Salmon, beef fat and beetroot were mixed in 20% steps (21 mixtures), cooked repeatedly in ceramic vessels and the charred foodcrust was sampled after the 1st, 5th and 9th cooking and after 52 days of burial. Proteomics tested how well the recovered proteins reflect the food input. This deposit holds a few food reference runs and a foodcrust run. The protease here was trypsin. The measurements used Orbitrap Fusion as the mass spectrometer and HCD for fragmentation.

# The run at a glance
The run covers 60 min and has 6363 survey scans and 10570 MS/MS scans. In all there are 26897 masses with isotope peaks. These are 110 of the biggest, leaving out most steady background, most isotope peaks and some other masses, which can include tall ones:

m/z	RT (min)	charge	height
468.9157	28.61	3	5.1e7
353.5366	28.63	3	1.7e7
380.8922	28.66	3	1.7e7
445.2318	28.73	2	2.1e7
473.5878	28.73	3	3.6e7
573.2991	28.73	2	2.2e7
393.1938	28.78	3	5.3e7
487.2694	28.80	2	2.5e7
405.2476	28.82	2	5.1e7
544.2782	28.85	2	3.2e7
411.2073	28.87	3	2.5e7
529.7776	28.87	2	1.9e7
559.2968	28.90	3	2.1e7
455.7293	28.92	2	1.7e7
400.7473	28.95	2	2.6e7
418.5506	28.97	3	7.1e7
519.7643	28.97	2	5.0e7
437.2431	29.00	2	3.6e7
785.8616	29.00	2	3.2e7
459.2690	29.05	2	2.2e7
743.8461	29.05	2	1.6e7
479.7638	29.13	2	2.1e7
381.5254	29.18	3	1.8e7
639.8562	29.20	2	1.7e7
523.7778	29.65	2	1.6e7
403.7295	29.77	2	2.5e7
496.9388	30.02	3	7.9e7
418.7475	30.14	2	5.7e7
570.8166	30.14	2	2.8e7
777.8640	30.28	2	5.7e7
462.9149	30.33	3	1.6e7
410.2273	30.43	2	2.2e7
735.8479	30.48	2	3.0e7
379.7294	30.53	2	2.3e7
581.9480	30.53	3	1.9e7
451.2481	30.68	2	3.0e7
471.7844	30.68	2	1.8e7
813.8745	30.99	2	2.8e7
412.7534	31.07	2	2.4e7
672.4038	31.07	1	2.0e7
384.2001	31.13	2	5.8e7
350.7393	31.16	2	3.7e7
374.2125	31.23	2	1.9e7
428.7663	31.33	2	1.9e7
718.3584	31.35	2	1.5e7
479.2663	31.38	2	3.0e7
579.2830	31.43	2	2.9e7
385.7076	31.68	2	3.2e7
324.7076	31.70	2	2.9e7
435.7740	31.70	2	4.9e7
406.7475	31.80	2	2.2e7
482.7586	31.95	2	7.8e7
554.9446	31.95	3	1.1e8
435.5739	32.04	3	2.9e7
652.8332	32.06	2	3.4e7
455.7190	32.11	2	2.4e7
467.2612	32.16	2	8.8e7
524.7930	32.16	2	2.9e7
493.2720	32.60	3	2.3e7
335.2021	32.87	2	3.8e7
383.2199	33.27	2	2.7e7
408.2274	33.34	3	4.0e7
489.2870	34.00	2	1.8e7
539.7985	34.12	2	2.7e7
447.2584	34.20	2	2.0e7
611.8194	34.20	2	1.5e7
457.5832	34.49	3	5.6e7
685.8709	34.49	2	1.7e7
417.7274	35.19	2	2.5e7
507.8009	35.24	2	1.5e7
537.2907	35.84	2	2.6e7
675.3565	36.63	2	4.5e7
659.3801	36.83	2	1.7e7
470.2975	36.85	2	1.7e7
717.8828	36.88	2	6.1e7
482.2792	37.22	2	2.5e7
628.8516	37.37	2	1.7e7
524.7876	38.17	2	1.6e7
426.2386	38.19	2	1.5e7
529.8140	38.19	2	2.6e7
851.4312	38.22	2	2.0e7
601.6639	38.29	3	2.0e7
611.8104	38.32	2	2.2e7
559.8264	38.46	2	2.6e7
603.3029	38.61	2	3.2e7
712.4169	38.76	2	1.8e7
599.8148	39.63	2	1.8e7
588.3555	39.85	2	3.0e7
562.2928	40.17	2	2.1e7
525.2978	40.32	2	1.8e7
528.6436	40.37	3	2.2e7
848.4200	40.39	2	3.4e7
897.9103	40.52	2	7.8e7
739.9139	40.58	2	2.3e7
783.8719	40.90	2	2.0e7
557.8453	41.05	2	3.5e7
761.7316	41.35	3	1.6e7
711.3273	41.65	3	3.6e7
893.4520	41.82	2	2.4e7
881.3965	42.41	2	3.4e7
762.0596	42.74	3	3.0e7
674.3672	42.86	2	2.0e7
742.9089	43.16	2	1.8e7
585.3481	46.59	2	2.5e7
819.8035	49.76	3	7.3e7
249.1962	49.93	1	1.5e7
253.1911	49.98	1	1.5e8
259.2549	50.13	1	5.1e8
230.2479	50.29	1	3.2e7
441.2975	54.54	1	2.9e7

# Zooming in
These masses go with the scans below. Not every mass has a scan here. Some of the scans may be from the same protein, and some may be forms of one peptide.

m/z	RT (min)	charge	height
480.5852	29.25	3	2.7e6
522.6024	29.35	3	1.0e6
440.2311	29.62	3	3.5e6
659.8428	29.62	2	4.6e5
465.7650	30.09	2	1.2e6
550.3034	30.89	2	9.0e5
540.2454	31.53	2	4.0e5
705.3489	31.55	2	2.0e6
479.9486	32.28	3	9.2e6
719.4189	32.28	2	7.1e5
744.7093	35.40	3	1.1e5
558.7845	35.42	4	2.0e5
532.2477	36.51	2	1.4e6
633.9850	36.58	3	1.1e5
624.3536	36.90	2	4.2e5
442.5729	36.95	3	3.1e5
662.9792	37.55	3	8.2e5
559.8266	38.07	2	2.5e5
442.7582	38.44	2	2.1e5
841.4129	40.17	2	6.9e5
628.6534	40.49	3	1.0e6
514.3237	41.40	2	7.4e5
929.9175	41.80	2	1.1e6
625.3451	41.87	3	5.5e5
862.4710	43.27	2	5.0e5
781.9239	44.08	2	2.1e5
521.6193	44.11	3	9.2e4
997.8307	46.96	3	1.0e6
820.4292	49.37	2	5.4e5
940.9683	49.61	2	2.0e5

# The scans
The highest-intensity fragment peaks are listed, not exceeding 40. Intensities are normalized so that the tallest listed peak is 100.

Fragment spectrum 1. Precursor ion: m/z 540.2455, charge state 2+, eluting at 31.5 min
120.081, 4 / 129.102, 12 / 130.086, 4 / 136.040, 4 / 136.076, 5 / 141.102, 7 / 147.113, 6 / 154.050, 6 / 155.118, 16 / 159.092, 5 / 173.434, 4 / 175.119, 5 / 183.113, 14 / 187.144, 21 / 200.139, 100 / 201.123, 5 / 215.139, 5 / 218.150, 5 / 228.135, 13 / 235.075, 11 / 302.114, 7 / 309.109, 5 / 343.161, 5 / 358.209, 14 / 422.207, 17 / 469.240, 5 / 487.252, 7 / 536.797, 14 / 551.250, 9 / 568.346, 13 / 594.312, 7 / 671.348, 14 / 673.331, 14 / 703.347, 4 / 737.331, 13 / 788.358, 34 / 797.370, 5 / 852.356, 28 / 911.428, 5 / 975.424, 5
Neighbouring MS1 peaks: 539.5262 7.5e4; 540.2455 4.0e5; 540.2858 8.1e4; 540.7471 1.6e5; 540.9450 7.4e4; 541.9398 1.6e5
Interpretation: NIDWEGM(+15.99)AK (99%)
Ions assigned:
200.14 → a(2)+
788.36 → y(7)-CH4SO+
852.36 → y(7)+
422.21 → y(4)+
673.33 → y(6)-CH4SO+
358.21 → y(4)-CH4SO+
228.14 → b(2)+
737.33 → y(6)+
129.10 → y(1)-H2O+
551.25 → y(5)+
487.25 → y(5)-CH4SO+
302.11 → int. DW
147.11 → y(1)+
343.16 → b(3)+
159.09 → immonium W
218.15 → y(2)+
201.12 → y(2)-NH3+
130.09 → y(1)-NH3+

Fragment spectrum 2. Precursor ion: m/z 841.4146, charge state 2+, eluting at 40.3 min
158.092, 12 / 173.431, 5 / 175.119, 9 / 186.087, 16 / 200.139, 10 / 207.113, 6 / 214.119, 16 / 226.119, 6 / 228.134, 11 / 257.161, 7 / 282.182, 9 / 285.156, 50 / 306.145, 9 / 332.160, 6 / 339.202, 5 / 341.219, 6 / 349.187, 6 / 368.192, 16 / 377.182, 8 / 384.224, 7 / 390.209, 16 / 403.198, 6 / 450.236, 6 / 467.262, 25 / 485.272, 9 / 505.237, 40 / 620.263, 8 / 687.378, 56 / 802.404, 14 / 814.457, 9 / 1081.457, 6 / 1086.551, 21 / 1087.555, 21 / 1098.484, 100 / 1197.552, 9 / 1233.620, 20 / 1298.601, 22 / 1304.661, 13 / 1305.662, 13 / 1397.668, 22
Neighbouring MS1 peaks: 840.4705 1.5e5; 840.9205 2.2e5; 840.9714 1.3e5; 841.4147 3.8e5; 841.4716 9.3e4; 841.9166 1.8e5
Interpretation: none found

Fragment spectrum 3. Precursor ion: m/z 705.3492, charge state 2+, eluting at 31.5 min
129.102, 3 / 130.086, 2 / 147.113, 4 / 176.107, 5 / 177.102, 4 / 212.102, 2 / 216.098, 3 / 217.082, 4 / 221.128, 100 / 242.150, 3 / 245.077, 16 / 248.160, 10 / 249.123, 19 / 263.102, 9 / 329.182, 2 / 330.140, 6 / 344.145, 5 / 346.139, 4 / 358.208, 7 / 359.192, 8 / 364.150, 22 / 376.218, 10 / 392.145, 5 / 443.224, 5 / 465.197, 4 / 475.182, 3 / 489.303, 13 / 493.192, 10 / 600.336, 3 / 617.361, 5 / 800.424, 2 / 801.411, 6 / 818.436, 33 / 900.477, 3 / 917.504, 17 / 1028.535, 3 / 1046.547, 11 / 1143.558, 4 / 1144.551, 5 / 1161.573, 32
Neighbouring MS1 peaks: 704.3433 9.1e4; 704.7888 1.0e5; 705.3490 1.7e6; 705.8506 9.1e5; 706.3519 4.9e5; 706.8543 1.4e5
Interpretation: TFDEVNSQLQTK (99%)
Ions assigned:
221.13 → a(2)+
818.44 → y(7)+
1161.57 → y(10)+
364.15 → b(3)+
249.12 → b(2)+
917.50 → y(8)+
245.08 → int. DE
489.30 → y(4)+
1046.55 → y(9)+
248.16 → y(2)+
493.19 → b(4)+
376.22 → y(3)+
263.10 → int. FD
359.19 → y(3)-NH3+
358.21 → y(3)-H2O+
801.41 → y(7)-NH3+
330.14 → int. NSQ
443.22 → int. NSQL
392.15 → int. FDE
1144.55 → y(10)-NH3+
617.36 → y(5)+
344.15 → int. DEV
147.11 → y(1)+
346.14 → b(3)-H2O+
1143.56 → y(10)-H2O+
217.08 → int. DE-CO
465.20 → a(4)+
1028.54 → y(9)-H2O+
600.34 → y(5)-NH3+
475.18 → b(4)-H2O+
129.10 → y(1)-H2O+
900.48 → y(8)-NH3+
216.10 → int. SQ
242.15 → int. QL
329.18 → int. SQL
800.42 → y(7)-H2O+
130.09 → y(1)-NH3+

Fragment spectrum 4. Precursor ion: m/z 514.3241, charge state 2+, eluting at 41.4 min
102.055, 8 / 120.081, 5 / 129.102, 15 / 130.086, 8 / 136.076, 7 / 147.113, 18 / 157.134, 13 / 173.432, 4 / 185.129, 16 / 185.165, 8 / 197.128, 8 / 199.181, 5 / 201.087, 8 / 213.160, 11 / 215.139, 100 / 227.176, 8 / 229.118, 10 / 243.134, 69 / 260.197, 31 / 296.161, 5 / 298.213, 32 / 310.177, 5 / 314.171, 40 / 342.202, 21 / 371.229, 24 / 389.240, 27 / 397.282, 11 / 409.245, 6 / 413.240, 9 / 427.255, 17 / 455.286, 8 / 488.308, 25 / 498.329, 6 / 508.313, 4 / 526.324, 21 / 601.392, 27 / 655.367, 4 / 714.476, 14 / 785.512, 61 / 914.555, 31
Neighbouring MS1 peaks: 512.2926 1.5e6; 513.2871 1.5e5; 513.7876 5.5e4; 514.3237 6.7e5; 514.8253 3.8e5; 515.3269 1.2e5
Interpretation: IEALLVELK (99%)
Ions assigned:
215.14 → a(2)+
243.13 → b(2)+
785.51 → y(7)+
314.17 → b(3)+
298.21 → int. ALL
914.56 → y(8)+
260.20 → y(2)+
601.39 → y(5)+
389.24 → y(3)+
488.31 → y(4)+
371.23 → y(3)-H2O+
342.20 → int. LVE
147.11 → y(1)+
427.26 → b(4)+
185.13 → int. AL
129.10 → y(1)-H2O+
714.48 → y(6)+
157.13 → int. AL-CO
213.16 → int. LV
397.28 → int. ALLV
229.12 → int. VE
227.18 → int. LL
185.17 → int. LV-CO
130.09 → y(1)-NH3+
455.29 → int. LLVE
102.06 → immonium E
201.09 → int. EA
409.25 → b(4)-H2O+
199.18 → int. LL-CO
296.16 → b(3)-H2O+

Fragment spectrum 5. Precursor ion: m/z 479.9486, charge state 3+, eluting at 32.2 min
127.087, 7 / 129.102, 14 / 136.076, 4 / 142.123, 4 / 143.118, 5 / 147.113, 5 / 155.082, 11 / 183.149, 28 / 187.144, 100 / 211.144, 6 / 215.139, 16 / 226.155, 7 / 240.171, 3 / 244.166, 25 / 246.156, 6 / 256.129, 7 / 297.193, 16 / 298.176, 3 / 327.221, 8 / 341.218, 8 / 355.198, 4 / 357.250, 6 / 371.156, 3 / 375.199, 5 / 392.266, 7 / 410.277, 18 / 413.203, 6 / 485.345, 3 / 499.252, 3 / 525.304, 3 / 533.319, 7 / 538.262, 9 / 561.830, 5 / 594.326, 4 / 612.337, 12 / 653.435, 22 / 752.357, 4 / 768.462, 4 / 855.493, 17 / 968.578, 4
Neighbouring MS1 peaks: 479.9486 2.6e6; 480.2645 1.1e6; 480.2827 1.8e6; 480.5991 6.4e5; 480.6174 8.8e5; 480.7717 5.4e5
Interpretation: TLTGPISDPAKLPK (99%)
Ions assigned:
187.14 → a(2)+
183.15 → int. PI-CO
244.17 → y(2)+
653.44 → y(6)+
410.28 → int. PAKL
855.49 → y(8)+
215.14 → b(2)+
297.19 → int. PAK
129.10 → y(1)-H2O+
155.08 → int. GP
327.22 → y(6)++
533.32 → y(10)++
226.16 → y(2)-H2O+
127.09 → int. GP-CO
256.13 → int. TGP
413.20 → int. PISD
357.25 → y(3)+
211.14 → int. PI
147.11 → y(1)+
561.83 → y(11)++
968.58 → y(9)+
355.20 → b(4)-H2O+
768.46 → y(7)+
485.35 → y(4)+
371.16 → int. SDPA
298.18 → b(3)-H2O+

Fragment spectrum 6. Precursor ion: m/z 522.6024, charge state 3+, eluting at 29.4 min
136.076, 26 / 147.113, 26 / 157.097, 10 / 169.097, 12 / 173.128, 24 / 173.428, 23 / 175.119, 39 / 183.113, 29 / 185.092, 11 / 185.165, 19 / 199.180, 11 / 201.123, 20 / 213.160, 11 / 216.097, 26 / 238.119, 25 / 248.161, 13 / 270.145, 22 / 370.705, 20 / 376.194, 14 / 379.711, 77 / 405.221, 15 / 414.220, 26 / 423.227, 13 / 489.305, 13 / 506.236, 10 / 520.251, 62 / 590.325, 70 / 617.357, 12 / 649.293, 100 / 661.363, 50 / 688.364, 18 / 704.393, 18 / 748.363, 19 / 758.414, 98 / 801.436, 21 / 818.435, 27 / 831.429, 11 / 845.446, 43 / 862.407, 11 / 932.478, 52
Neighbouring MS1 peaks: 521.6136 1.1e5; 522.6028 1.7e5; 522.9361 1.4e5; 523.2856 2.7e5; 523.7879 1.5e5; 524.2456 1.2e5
Against scan 3, this peptide measures about 156.10 Da heavier. The peaks in common include scan 3's y(1)+, y(2)+, y(4)+, y(5)+ and y(7)+. Moved by the same mass: that scan's b(2)+ to 405.22 (b(3)+ here), b(3)+ to 520.25 (b(4)+ here), b(4)+ to 649.29 (b(5)+ here).
Interpretation: RTFDEVNSQLQTK (99%)
Ions assigned:
649.29 → b(5)+
520.25 → b(4)+
818.44 → y(7)+
147.11 → y(1)+
748.36 → b(6)+
704.39 → y(6)+
405.22 → b(3)+
489.31 → y(4)+
248.16 → y(2)+
617.36 → y(5)+
862.41 → b(7)+

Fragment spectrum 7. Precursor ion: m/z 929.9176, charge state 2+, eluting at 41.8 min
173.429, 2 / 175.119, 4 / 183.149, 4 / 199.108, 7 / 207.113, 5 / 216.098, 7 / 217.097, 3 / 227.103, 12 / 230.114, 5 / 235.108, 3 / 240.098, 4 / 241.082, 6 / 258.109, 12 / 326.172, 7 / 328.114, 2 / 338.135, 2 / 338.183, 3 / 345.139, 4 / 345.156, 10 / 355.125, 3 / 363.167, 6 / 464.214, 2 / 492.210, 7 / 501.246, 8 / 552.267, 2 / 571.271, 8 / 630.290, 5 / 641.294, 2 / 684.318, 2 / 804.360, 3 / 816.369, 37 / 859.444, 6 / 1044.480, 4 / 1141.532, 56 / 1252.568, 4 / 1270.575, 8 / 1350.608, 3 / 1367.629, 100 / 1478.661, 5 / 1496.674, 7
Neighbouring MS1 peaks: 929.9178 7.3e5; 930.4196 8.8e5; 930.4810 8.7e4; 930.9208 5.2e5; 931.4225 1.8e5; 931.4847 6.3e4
Interpretation: FSQEPEPIDWEYYR (99%)
Ions assigned:
1367.63 → y(10)+
1141.53 → y(8)+
816.37 → y(5)+
258.11 → int. QE
227.10 → int. EP
345.16 → b(3)-H2O+
501.25 → y(3)+
571.27 → y(8)++
1270.58 → y(9)+
492.21 → b(4)+
1496.67 → y(11)+
326.17 → int. PID
216.10 → int. SQ
199.11 → int. EP-CO
363.17 → b(3)+
207.11 → a(2)+
1478.66 → y(11)-H2O+
630.29 → y(4)+
230.11 → int. QE-CO
175.12 → y(1)+
345.14 → int. SQE
240.10 → int. QE-H2O
1252.57 → y(9)-H2O+
1044.48 → y(7)+
338.18 → y(2)+
217.10 → b(2)-H2O+
235.11 → b(2)+
1350.61 → y(10)-NH3+
804.36 → y(12)-NH3++
464.21 → a(4)+
641.29 → int. PIDWE
552.27 → int. PEPID
684.32 → y(10)++

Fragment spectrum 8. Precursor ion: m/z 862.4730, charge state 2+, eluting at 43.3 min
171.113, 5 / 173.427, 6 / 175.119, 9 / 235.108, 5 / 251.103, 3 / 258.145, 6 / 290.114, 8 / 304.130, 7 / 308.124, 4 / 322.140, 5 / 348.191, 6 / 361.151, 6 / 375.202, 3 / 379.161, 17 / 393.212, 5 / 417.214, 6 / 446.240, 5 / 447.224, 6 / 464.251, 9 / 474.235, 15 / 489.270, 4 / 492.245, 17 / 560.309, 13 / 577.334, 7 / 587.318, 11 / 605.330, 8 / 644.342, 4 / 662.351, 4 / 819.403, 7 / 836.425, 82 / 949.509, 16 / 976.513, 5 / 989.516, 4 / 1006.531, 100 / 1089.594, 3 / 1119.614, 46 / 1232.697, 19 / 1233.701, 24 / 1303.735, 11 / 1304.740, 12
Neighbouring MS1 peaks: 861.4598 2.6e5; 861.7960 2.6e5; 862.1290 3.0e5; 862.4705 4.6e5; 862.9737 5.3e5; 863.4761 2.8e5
Interpretation: LGSYALIGLPSSYQVR (99%)
Ions assigned:
1006.53 → y(9)+
836.43 → y(7)+
1119.61 → y(10)+
1233.70 → y(11)+ 13C
1232.70 → y(11)+
492.25 → b(5)+
379.16 → int. SYQ
949.51 → y(8)+
474.24 → b(5)-H2O+
560.31 → y(10)++
1304.74 → y(12)+ 13C
587.32 → b(6)-H2O+
1303.74 → y(12)+
464.25 → a(5)+
175.12 → y(1)+
605.33 → b(6)+
290.11 → int. GSY-H2O
819.40 → y(7)-NH3+
577.33 → a(6)+
304.13 → int. SYA-H2O
258.15 → b(3)+
361.15 → int. SYQ-H2O
348.19 → int. YAL
322.14 → int. SYA
235.11 → int. YA
171.11 → b(2)+
308.12 → int. GSY
251.10 → int. SY

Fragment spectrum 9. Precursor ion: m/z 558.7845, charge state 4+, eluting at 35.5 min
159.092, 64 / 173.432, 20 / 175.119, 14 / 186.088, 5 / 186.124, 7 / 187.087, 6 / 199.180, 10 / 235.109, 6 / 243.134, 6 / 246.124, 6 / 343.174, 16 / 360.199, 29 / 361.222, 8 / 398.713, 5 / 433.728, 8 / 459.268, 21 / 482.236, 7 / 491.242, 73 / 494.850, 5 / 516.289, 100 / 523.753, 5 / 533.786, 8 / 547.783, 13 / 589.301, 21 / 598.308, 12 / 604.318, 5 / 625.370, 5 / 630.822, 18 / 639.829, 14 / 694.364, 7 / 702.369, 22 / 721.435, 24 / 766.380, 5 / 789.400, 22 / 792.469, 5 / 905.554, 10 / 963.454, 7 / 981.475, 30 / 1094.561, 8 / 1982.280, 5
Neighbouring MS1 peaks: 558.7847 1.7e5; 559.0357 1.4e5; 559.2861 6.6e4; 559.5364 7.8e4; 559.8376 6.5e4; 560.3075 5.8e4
Interpretation: LTGRHETADITTFSWGVANR (99%)
Ions assigned:
516.29 → y(5)+
491.24 → b(9)++
159.09 → immonium W
981.48 → b(9)+
360.20 → y(3)+
702.37 → y(6)+
789.40 → y(7)+
459.27 → y(4)+
589.30 → b(11)-H2O++
343.17 → y(3)-NH3+
639.83 → b(12)-H2O++
175.12 → y(1)+
547.78 → b(10)++
598.31 → b(11)++
1094.56 → b(10)+
433.73 → b(8)++
482.24 → b(9)-H2O++
694.36 → b(6)+
235.11 → int. FS
186.09 → int. AN

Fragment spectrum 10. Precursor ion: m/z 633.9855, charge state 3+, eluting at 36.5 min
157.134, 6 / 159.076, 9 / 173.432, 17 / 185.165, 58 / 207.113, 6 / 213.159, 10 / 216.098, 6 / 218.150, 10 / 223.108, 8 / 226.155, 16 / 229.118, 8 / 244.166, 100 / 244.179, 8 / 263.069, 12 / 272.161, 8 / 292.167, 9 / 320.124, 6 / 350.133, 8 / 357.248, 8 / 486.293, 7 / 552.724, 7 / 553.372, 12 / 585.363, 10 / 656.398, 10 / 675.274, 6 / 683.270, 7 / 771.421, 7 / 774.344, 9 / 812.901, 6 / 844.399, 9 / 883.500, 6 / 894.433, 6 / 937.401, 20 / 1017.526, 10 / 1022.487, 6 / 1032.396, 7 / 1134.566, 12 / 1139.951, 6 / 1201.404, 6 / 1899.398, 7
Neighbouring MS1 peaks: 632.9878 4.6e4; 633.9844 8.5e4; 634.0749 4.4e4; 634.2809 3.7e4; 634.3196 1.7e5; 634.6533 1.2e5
Interpretation: LVDM(+15.99)YKEAYDAVEIPK (99%)
Ions assigned:
244.17 → y(2)+
185.17 → a(2)+
226.16 → y(2)-H2O+
1134.57 → y(10)+
263.07 → int. DM(+15.99)
213.16 → b(2)+
656.40 → y(6)+
585.36 → y(5)+
844.40 → y(14)++
292.17 → int. YK
350.13 → int. AYD
357.25 → y(3)+
229.12 → int. VE
486.29 → y(4)+
771.42 → y(7)+

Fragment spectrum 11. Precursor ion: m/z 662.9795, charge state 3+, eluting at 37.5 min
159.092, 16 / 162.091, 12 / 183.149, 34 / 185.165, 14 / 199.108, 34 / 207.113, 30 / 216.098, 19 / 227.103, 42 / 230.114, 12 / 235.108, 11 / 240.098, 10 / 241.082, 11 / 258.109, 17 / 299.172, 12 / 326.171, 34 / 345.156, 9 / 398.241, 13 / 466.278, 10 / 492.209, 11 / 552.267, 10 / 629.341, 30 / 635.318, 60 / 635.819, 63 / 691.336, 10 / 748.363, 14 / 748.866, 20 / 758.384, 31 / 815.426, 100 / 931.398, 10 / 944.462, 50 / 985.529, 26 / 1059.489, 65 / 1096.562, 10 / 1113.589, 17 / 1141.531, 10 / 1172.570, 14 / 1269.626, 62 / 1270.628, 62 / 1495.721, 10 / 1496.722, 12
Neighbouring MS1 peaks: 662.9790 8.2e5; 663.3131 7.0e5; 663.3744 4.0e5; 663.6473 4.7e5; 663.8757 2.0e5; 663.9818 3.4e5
Relative to scan 7, this peptide measures about 128.10 Da heavier. Recurring here: scan 7's b(2)+ and b(4)+. Shifted by that mass: scan 7's y(2)+ to 466.28 (y(3)+ here), y(3)+ to 629.34 (y(4)+ here), y(4)+ to 758.38 (y(5)+ here), y(5)+ to 944.46 (y(6)+ here), y(7)+ to 1172.57 (y(8)+ here).
Interpretation: FSQEPEPIDWEYYRK (99%)
Ions assigned:
1059.49 → y(7)+
635.82 → y(9)++ 13C
1270.63 → y(9)+ 13C
1269.63 → y(9)+
635.32 → y(9)++
944.46 → y(6)+
227.10 → int. EP
199.11 → int. EP-CO
326.17 → int. PID
758.38 → y(5)+
629.34 → y(4)+
207.11 → a(2)+
748.87 → y(11)++ 13C
216.10 → int. SQ
258.11 → int. QE
159.09 → immonium W
748.36 → y(11)++
1172.57 → y(8)+
1496.72 → y(11)+ 13C
230.11 → int. QE-CO
492.21 → b(4)+
235.11 → b(2)+
466.28 → y(3)+
240.10 → int. QE-H2O
1495.72 → y(11)+
552.27 → int. PEPID
345.16 → b(3)-H2O+
Probably co-isolated: IVQGLPIDEVSR (2+), giving b(4)+ 398.24, y(7)+ 815.43, y(9)+ 985.53, y(10)+ 1113.59

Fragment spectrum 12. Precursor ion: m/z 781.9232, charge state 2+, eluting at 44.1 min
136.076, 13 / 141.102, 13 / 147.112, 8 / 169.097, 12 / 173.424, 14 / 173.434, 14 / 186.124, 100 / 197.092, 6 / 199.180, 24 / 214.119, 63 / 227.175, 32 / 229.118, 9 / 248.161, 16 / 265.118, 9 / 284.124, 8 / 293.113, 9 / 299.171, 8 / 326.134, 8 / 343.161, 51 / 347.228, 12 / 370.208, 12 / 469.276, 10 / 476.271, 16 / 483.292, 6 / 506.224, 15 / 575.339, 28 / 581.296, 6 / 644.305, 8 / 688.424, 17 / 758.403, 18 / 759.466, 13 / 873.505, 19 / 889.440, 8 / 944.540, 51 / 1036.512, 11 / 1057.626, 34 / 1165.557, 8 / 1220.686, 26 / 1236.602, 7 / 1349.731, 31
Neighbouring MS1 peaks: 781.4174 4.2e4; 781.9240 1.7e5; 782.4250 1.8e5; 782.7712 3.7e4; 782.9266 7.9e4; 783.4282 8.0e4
Interpretation: NVEYLANAIVEVTK (99%)
Ions assigned:
186.12 → a(2)+
214.12 → b(2)+
343.16 → b(3)+
944.54 → y(9)+
1057.63 → y(10)+
1349.73 → y(12)+
575.34 → y(5)+
1220.69 → y(11)+
873.51 → y(8)+
688.42 → y(6)+
476.27 → y(4)+
248.16 → y(2)+
506.22 → b(4)+
136.08 → immonium Y
759.47 → y(7)+
347.23 → y(3)+
370.21 → int. LANA
293.11 → int. EY
265.12 → int. EY-CO
229.12 → int. VE
326.13 → b(3)-NH3+
147.11 → y(1)+
299.17 → int. LAN
197.09 → b(2)-NH3+

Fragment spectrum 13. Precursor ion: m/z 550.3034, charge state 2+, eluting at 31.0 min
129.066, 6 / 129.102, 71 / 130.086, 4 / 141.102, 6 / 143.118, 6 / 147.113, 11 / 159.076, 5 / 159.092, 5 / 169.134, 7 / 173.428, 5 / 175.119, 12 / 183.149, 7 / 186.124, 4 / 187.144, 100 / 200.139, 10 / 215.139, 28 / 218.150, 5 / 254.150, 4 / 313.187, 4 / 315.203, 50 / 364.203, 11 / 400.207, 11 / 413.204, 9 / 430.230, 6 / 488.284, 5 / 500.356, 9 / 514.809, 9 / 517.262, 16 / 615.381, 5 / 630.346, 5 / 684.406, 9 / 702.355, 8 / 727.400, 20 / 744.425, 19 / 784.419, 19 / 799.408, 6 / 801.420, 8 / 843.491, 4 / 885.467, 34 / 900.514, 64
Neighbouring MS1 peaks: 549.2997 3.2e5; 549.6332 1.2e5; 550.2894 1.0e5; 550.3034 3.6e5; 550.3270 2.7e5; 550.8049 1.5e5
Against scan 5, this peptide measures about 338.23 Da lighter. The peaks in common include that scan's b(2)+ and y(1)+. Shifted by that mass, divided by the ion's charge: scan 5's y(6)+ to 315.20 (y(3)+ here), y(7)+ to 430.23 (y(4)+ here), y(8)+ to 517.26 (y(5)+ here), y(9)+ to 630.35 (y(6)+ here), y(10)++ to 364.20 (y(7)++ here).
Interpretation: TLTGPISDPAK (99%)
Ions assigned:
187.14 → a(2)+
129.10 → y(1)-H2O+
315.20 → y(3)+
885.47 → y(9)+
215.14 → b(2)+
727.40 → y(7)+
784.42 → y(8)+
517.26 → y(5)+
364.20 → y(7)++
147.11 → y(1)+
200.14 → y(2)-H2O+
413.20 → y(4)-NH3+
430.23 → y(4)+
218.15 → y(2)+
630.35 → y(6)+
159.08 → int. TG
130.09 → y(1)-NH3+

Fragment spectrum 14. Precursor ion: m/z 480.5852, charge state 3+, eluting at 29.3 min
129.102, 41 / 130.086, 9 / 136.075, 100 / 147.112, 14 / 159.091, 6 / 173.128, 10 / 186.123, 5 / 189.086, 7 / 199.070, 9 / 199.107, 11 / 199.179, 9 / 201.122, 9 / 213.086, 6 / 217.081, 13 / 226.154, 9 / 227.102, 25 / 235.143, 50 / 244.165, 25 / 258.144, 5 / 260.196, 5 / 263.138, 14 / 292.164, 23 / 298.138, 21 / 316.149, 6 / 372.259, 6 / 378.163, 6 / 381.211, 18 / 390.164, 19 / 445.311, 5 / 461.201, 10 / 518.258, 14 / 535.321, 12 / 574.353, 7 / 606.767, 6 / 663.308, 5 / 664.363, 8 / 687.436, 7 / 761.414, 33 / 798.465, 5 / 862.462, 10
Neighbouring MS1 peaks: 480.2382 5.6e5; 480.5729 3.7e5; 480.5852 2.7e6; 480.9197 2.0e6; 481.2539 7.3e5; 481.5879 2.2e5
Interpretation: YVDTVTPEYKPK (99%)
Ions assigned:
136.08 → immonium Y
235.14 → a(2)+
129.10 → y(1)-H2O+
761.41 → y(6)+
244.17 → y(2)+
227.10 → int. PE
292.16 → int. YK
298.14 → int. VDT-H2O
390.16 → int. PEY
381.21 → y(6)++
147.11 → y(1)+
518.26 → int. PEYK
263.14 → b(2)+
217.08 → int. DT
535.32 → y(4)+
199.11 → int. TP
173.13 → int. TV-CO
862.46 → y(7)+
461.20 → b(4)-H2O+
130.09 → y(1)-NH3+
201.12 → int. TV
226.15 → y(2)-H2O+
199.07 → int. DT-H2O
664.36 → y(5)+
189.09 → int. DT-CO
316.15 → int. VDT
372.26 → y(3)+
378.16 → b(3)+

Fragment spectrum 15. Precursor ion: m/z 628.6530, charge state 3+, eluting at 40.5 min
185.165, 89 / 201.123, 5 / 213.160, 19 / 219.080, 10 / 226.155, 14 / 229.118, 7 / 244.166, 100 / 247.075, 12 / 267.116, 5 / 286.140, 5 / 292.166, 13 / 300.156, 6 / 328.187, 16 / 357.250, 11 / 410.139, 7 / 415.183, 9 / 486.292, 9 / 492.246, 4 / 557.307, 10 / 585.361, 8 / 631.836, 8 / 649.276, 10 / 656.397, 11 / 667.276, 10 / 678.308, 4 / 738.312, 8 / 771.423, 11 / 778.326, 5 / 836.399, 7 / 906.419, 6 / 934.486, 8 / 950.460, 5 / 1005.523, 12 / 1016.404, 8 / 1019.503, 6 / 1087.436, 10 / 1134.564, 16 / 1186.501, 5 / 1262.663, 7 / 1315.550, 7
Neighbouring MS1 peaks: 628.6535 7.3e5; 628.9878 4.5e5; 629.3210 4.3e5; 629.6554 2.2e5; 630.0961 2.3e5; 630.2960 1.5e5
Against scan 10, the neutral mass is about 16.00 Da lighter. Recurring here: scan 10's b(2)+, y(2)+, y(3)+, y(4)+, y(5)+, y(6)+, y(7)+ and y(10)+. Shifted by that mass, divided by the ion's charge: that scan's y(14)++ to 836.40.
Interpretation: LVDMYKEAYDAVEIPK (99%)
Ions assigned:
244.17 → y(2)+
185.17 → a(2)+
213.16 → b(2)+
1134.56 → y(10)+
328.19 → b(3)+
226.16 → y(2)-H2O+
292.17 → int. YK
1005.52 → y(9)+
247.08 → int. DM
771.42 → y(7)+
357.25 → y(3)+
656.40 → y(6)+
219.08 → int. DM-CO
486.29 → y(4)+
415.18 → int. DAVE
631.84 → y(11)++
934.49 → y(8)+
585.36 → y(5)+
836.40 → y(14)++
410.14 → int. DMY
1262.66 → y(11)+
229.12 → int. VE
300.16 → int. AVE
201.12 → int. VE-CO
286.14 → int. DAV
950.46 → b(8)+
492.25 → int. YKEA

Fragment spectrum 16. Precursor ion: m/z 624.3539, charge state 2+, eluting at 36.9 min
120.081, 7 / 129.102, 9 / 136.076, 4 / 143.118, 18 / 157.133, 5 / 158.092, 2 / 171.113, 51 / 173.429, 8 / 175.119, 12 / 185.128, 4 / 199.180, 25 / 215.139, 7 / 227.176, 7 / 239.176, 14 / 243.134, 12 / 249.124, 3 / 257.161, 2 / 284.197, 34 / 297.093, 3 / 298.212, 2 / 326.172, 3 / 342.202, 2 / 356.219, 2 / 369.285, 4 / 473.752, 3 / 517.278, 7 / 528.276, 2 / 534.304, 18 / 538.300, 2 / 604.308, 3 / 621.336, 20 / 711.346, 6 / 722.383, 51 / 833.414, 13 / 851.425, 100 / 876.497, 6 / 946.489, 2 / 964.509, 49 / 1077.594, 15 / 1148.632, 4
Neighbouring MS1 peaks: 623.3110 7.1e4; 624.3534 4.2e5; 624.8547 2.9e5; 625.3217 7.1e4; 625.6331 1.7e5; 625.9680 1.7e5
Interpretation: VALIETSPYVR (50%); or VALLETSPYVR (50%)
Mass alone cannot separate the I and L versions.
Ions assigned for the first candidate:
851.43 → y(7)+
722.38 → y(6)+
171.11 → b(2)+
964.51 → y(8)+
284.20 → b(3)+
199.18 → int. LI-CO
621.34 → y(5)+
143.12 → a(2)+
534.30 → y(4)+
1077.59 → y(9)+
833.41 → y(7)-H2O+
175.12 → y(1)+
243.13 → int. IE
215.14 → int. IE-CO
227.18 → int. LI
517.28 → y(4)-NH3+
157.13 → int. AL-CO
1148.63 → y(10)+
185.13 → int. AL
136.08 → immonium Y
604.31 → y(5)-NH3+
473.75 → y(8)-H2O++
356.22 → int. LIE
158.09 → y(1)-NH3+
298.21 → int. ALI
257.16 → y(2)-NH3+

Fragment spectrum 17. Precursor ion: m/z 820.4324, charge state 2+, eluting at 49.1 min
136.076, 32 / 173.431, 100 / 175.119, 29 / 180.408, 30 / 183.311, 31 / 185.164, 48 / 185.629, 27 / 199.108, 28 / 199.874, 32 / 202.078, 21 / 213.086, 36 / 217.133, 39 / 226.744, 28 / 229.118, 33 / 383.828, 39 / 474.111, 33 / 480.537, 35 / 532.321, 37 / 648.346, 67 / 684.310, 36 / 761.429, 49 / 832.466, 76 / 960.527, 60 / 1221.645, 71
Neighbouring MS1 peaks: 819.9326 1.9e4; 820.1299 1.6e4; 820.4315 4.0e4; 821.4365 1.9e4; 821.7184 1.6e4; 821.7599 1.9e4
Interpretation: none found

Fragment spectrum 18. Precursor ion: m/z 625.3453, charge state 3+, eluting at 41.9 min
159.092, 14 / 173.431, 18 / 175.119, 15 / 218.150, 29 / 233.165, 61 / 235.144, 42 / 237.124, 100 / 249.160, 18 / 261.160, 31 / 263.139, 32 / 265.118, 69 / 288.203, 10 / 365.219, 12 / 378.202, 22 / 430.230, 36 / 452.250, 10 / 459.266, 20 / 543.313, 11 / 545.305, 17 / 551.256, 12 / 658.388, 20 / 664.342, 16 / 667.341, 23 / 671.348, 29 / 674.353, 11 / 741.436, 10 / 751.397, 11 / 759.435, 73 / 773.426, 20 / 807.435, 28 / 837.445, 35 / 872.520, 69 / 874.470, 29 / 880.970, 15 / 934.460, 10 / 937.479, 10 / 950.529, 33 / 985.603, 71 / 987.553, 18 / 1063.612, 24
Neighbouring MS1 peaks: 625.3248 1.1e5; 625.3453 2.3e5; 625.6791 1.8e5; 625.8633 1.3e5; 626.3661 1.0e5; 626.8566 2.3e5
Interpretation: IFLQDGHLLGISQSFAK (99%)
Ions assigned:
233.17 → a(2)+
837.45 → y(8)+
950.53 → y(9)+
261.16 → b(2)+
218.15 → y(2)+
807.44 → y(15)++
1063.61 → y(10)+
667.34 → y(6)+
880.97 → y(16)++
365.22 → y(3)+
674.35 → b(6)+
452.25 → y(4)+

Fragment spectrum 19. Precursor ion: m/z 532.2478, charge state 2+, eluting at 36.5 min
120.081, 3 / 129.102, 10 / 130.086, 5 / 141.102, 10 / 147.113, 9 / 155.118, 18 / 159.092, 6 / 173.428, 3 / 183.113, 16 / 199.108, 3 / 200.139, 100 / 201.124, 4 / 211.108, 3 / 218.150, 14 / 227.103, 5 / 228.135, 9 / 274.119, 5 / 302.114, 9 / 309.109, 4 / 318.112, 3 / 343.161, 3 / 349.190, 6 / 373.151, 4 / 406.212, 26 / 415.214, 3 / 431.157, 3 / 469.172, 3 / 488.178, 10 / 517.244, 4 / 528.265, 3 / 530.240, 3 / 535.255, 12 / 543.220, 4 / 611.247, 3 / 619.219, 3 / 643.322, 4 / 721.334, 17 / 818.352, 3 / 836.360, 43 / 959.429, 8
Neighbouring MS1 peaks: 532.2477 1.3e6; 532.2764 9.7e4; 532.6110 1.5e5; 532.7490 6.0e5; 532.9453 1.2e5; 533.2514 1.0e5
Compared with scan 1, this peptide measures about 16.00 Da lighter. Shared peaks include scan 1's b(2)+, b(3)+, y(1)+ and y(2)+. Moved by the same mass: that scan's y(4)+ to 406.21, y(5)+ to 535.26, y(6)+ to 721.33, y(7)+ to 836.36.
Interpretation: NIDWEGMAK (99%)
Ions assigned:
200.14 → a(2)+
836.36 → y(7)+
406.21 → y(4)+
721.33 → y(6)+
218.15 → y(2)+
535.26 → y(5)+
129.10 → y(1)-H2O+
488.18 → int. DWEG
228.14 → b(2)+
147.11 → y(1)+
302.11 → int. DW
159.09 → immonium W
349.19 → y(3)+
274.12 → int. DW-CO
130.09 → y(1)-NH3+
201.12 → y(2)-NH3+
517.24 → y(5)-H2O+
373.15 → int. WEG
431.16 → int. DWE
211.11 → b(2)-NH3+
343.16 → b(3)+
818.35 → y(7)-H2O+
318.11 → int. EGM

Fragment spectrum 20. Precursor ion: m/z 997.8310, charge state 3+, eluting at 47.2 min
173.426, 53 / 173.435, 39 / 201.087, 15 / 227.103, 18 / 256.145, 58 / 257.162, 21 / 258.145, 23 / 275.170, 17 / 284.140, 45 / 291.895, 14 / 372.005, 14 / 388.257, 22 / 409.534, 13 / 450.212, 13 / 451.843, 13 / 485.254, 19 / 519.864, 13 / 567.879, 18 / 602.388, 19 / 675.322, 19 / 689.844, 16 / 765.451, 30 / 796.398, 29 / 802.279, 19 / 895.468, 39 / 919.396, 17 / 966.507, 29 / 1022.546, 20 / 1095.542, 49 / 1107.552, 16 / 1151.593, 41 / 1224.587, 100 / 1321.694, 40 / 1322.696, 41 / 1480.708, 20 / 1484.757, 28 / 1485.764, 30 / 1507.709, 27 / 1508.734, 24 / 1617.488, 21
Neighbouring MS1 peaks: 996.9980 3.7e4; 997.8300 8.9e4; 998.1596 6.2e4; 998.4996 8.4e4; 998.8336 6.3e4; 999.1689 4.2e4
Interpretation: IFSHPDVVAEEPWYGIEQEYTLLQK (75%); or IFSHPDVAVEEPWYGIEQEYTLLQK (25%)
The fragments do not clearly separate these candidates.
Ions assigned for the first candidate:
1224.59 → b(11)+
256.15 → int. PW-CO
1095.54 → b(10)+
284.14 → int. PW
1322.70 → y(11)+ 13C
1151.59 → y(9)+
1321.69 → y(11)+
895.47 → b(8)+
1485.76 → y(12)+ 13C
765.45 → y(6)+
796.40 → b(7)+
966.51 → b(9)+
1484.76 → y(12)+
1507.71 → b(13)+
258.15 → y(2)-NH3+
388.26 → y(3)+
257.16 → y(2)-H2O+
1022.55 → y(8)+
485.25 → b(4)+
602.39 → y(5)+
227.10 → int. EP
275.17 → y(2)+
201.09 → int. AE

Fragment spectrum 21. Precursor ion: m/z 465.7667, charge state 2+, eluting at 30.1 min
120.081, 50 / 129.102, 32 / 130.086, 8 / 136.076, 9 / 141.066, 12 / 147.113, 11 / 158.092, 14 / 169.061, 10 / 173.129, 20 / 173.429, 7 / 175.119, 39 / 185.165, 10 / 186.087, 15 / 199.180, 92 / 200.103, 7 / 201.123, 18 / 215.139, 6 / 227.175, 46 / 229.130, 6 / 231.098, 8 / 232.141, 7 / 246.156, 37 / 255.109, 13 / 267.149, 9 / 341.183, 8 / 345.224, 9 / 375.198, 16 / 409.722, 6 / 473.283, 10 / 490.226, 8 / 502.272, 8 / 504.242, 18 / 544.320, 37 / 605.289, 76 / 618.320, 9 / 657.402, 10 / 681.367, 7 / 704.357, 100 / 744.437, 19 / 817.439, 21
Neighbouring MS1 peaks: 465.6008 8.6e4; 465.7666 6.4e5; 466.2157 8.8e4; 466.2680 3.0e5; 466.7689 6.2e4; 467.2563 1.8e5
Interpretation: LLVTEEAR (99%)
Ions assigned:
704.36 → y(6)+
199.18 → a(2)+
605.29 → y(5)+
227.18 → b(2)+
175.12 → y(1)+
246.16 → y(2)+
817.44 → y(7)+
173.13 → int. VT-CO
504.24 → y(4)+
201.12 → int. VT
375.20 → y(3)+
158.09 → y(1)-NH3+
231.10 → int. TE
229.13 → y(2)-NH3+
Probably co-isolated: ANSLAQLGR (2+), giving b(2)+ 186.09, y(2)+ 232.14, y(3)+ 345.22, y(4)+ 473.28, y(5)+ 544.32, y(6)+ 657.40, y(7)+ 744.44

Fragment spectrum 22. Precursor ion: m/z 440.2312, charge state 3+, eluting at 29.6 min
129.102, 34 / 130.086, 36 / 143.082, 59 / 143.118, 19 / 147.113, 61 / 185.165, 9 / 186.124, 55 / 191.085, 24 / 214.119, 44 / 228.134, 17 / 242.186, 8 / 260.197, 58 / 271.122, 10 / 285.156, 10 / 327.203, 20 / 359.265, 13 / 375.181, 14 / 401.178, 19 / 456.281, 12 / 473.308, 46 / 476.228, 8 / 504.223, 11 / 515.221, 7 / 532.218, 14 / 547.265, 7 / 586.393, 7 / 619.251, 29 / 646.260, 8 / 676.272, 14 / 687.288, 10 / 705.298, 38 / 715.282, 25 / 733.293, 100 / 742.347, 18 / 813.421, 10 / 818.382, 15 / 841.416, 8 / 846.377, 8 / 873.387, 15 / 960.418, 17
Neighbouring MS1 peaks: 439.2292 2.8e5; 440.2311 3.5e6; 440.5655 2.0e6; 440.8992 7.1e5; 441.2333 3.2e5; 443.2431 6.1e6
Interpretation: SMREDGGINVIK (99%)
Ions assigned:
733.29 → b(7)+
147.11 → y(1)+
260.20 → y(2)+
186.12 → int. NV-CO
473.31 → y(4)+
214.12 → int. NV
705.30 → a(7)+
130.09 → y(1)-NH3+
129.10 → y(1)-H2O+
619.25 → b(5)+
715.28 → b(7)-H2O+
191.09 → a(2)+
327.20 → int. INV
401.18 → int. RED
228.13 → int. IN
960.42 → b(9)+
818.38 → a(8)+
676.27 → b(6)+
375.18 → b(3)+
532.22 → int. MRED
359.27 → y(3)+
456.28 → y(4)-NH3+
504.22 → b(4)+
285.16 → int. GIN
242.19 → y(2)-H2O+
846.38 → b(8)+
476.23 → a(4)+
586.39 → y(5)+

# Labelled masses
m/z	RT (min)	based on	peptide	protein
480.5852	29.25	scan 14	YVDTVTPEYKPK	ATP synthase subunit d, mitochondrial (A0A0J8B972)
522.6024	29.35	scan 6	RTFDEVNSQLQTK	ATP synthase subunit d, mitochondrial (A0A0J8B972)
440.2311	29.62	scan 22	SMREDGGINVIK	gln1
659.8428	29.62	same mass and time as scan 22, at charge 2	SMREDGGINVIK	gln1
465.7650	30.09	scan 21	LLVTEEAR	ATP synthase subunit d, mitochondrial (A0A0J8B972)
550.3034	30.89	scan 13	TLTGPISDPAK	gln1
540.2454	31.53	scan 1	NIDWEGM(+15.99)AK	ATP synthase subunit d, mitochondrial (A0A0J8B972)
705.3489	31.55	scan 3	TFDEVNSQLQTK	ATP synthase subunit d, mitochondrial (A0A0J8B972)
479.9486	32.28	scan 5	TLTGPISDPAKLPK	gln1
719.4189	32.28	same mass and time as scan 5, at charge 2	TLTGPISDPAKLPK	gln1
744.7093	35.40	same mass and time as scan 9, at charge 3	LTGRHETADITTFSWGVANR	gln1
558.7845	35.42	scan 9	LTGRHETADITTFSWGVANR	gln1
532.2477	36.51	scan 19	NIDWEGMAK	ATP synthase subunit d, mitochondrial (A0A0J8B972)
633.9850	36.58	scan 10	LVDM(+15.99)YKEAYDAVEIPK	ATP synthase subunit d, mitochondrial (A0A0J8B972)
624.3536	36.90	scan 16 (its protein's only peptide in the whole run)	VALIETSPYVR (I or L uncertain)	SHSP domain-containing protein (A0A0J8E1T2) (rests on one peptide)
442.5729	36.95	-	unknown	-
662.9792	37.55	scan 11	FSQEPEPIDWEYYRK	ATP synthase subunit d, mitochondrial (A0A0J8B972)
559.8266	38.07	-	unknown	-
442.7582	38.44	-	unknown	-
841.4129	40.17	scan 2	unknown	-
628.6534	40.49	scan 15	LVDMYKEAYDAVEIPK	ATP synthase subunit d, mitochondrial (A0A0J8B972)
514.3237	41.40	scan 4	IEALLVELK	ATP synthase subunit d, mitochondrial (A0A0J8B972)
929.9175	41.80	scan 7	FSQEPEPIDWEYYR	ATP synthase subunit d, mitochondrial (A0A0J8B972)
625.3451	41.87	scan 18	IFLQDGHLLGISQSFAK	Aspartate aminotransferase (A0A0J8BKL1)
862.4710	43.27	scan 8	LGSYALIGLPSSYQVR	3-isopropylmalate dehydratase (A0A0J8DXQ5)
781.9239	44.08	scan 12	NVEYLANAIVEVTK	Aspartate aminotransferase (A0A0J8BKL1)
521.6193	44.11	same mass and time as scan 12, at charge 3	NVEYLANAIVEVTK	Aspartate aminotransferase (A0A0J8BKL1)
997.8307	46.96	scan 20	IFSHPDVVAEEPWYGIEQEYTLLQK (uncertain)	gln1, if the peptide is right
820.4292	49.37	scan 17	unknown	-
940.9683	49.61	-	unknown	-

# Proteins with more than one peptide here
- Scans 1, 3, 4, 6, 7, 10, 11, 14, 15, 19 and 21: 9 peptides of ATP synthase subunit d, mitochondrial (BVRB_9g225490, A0A0J8B972). These scans cover residues 18-34, 42-69 and 75-111 of its 168 residues.
- Scans 5, 9, 13 and 22: 4 peptides of Glutamine synthetase (gln1, Q9AXD1). These scans cover residues 39-52, 256-267 and 292-311 of its 356 residues. Scan 20 may belong here too.
- Scans 12 and 18: 2 peptides of Aspartate aminotransferase (BVRB_9g209080, A0A0J8BKL1). These scans cover residues 254-270 and 408-421 of its 423 residues.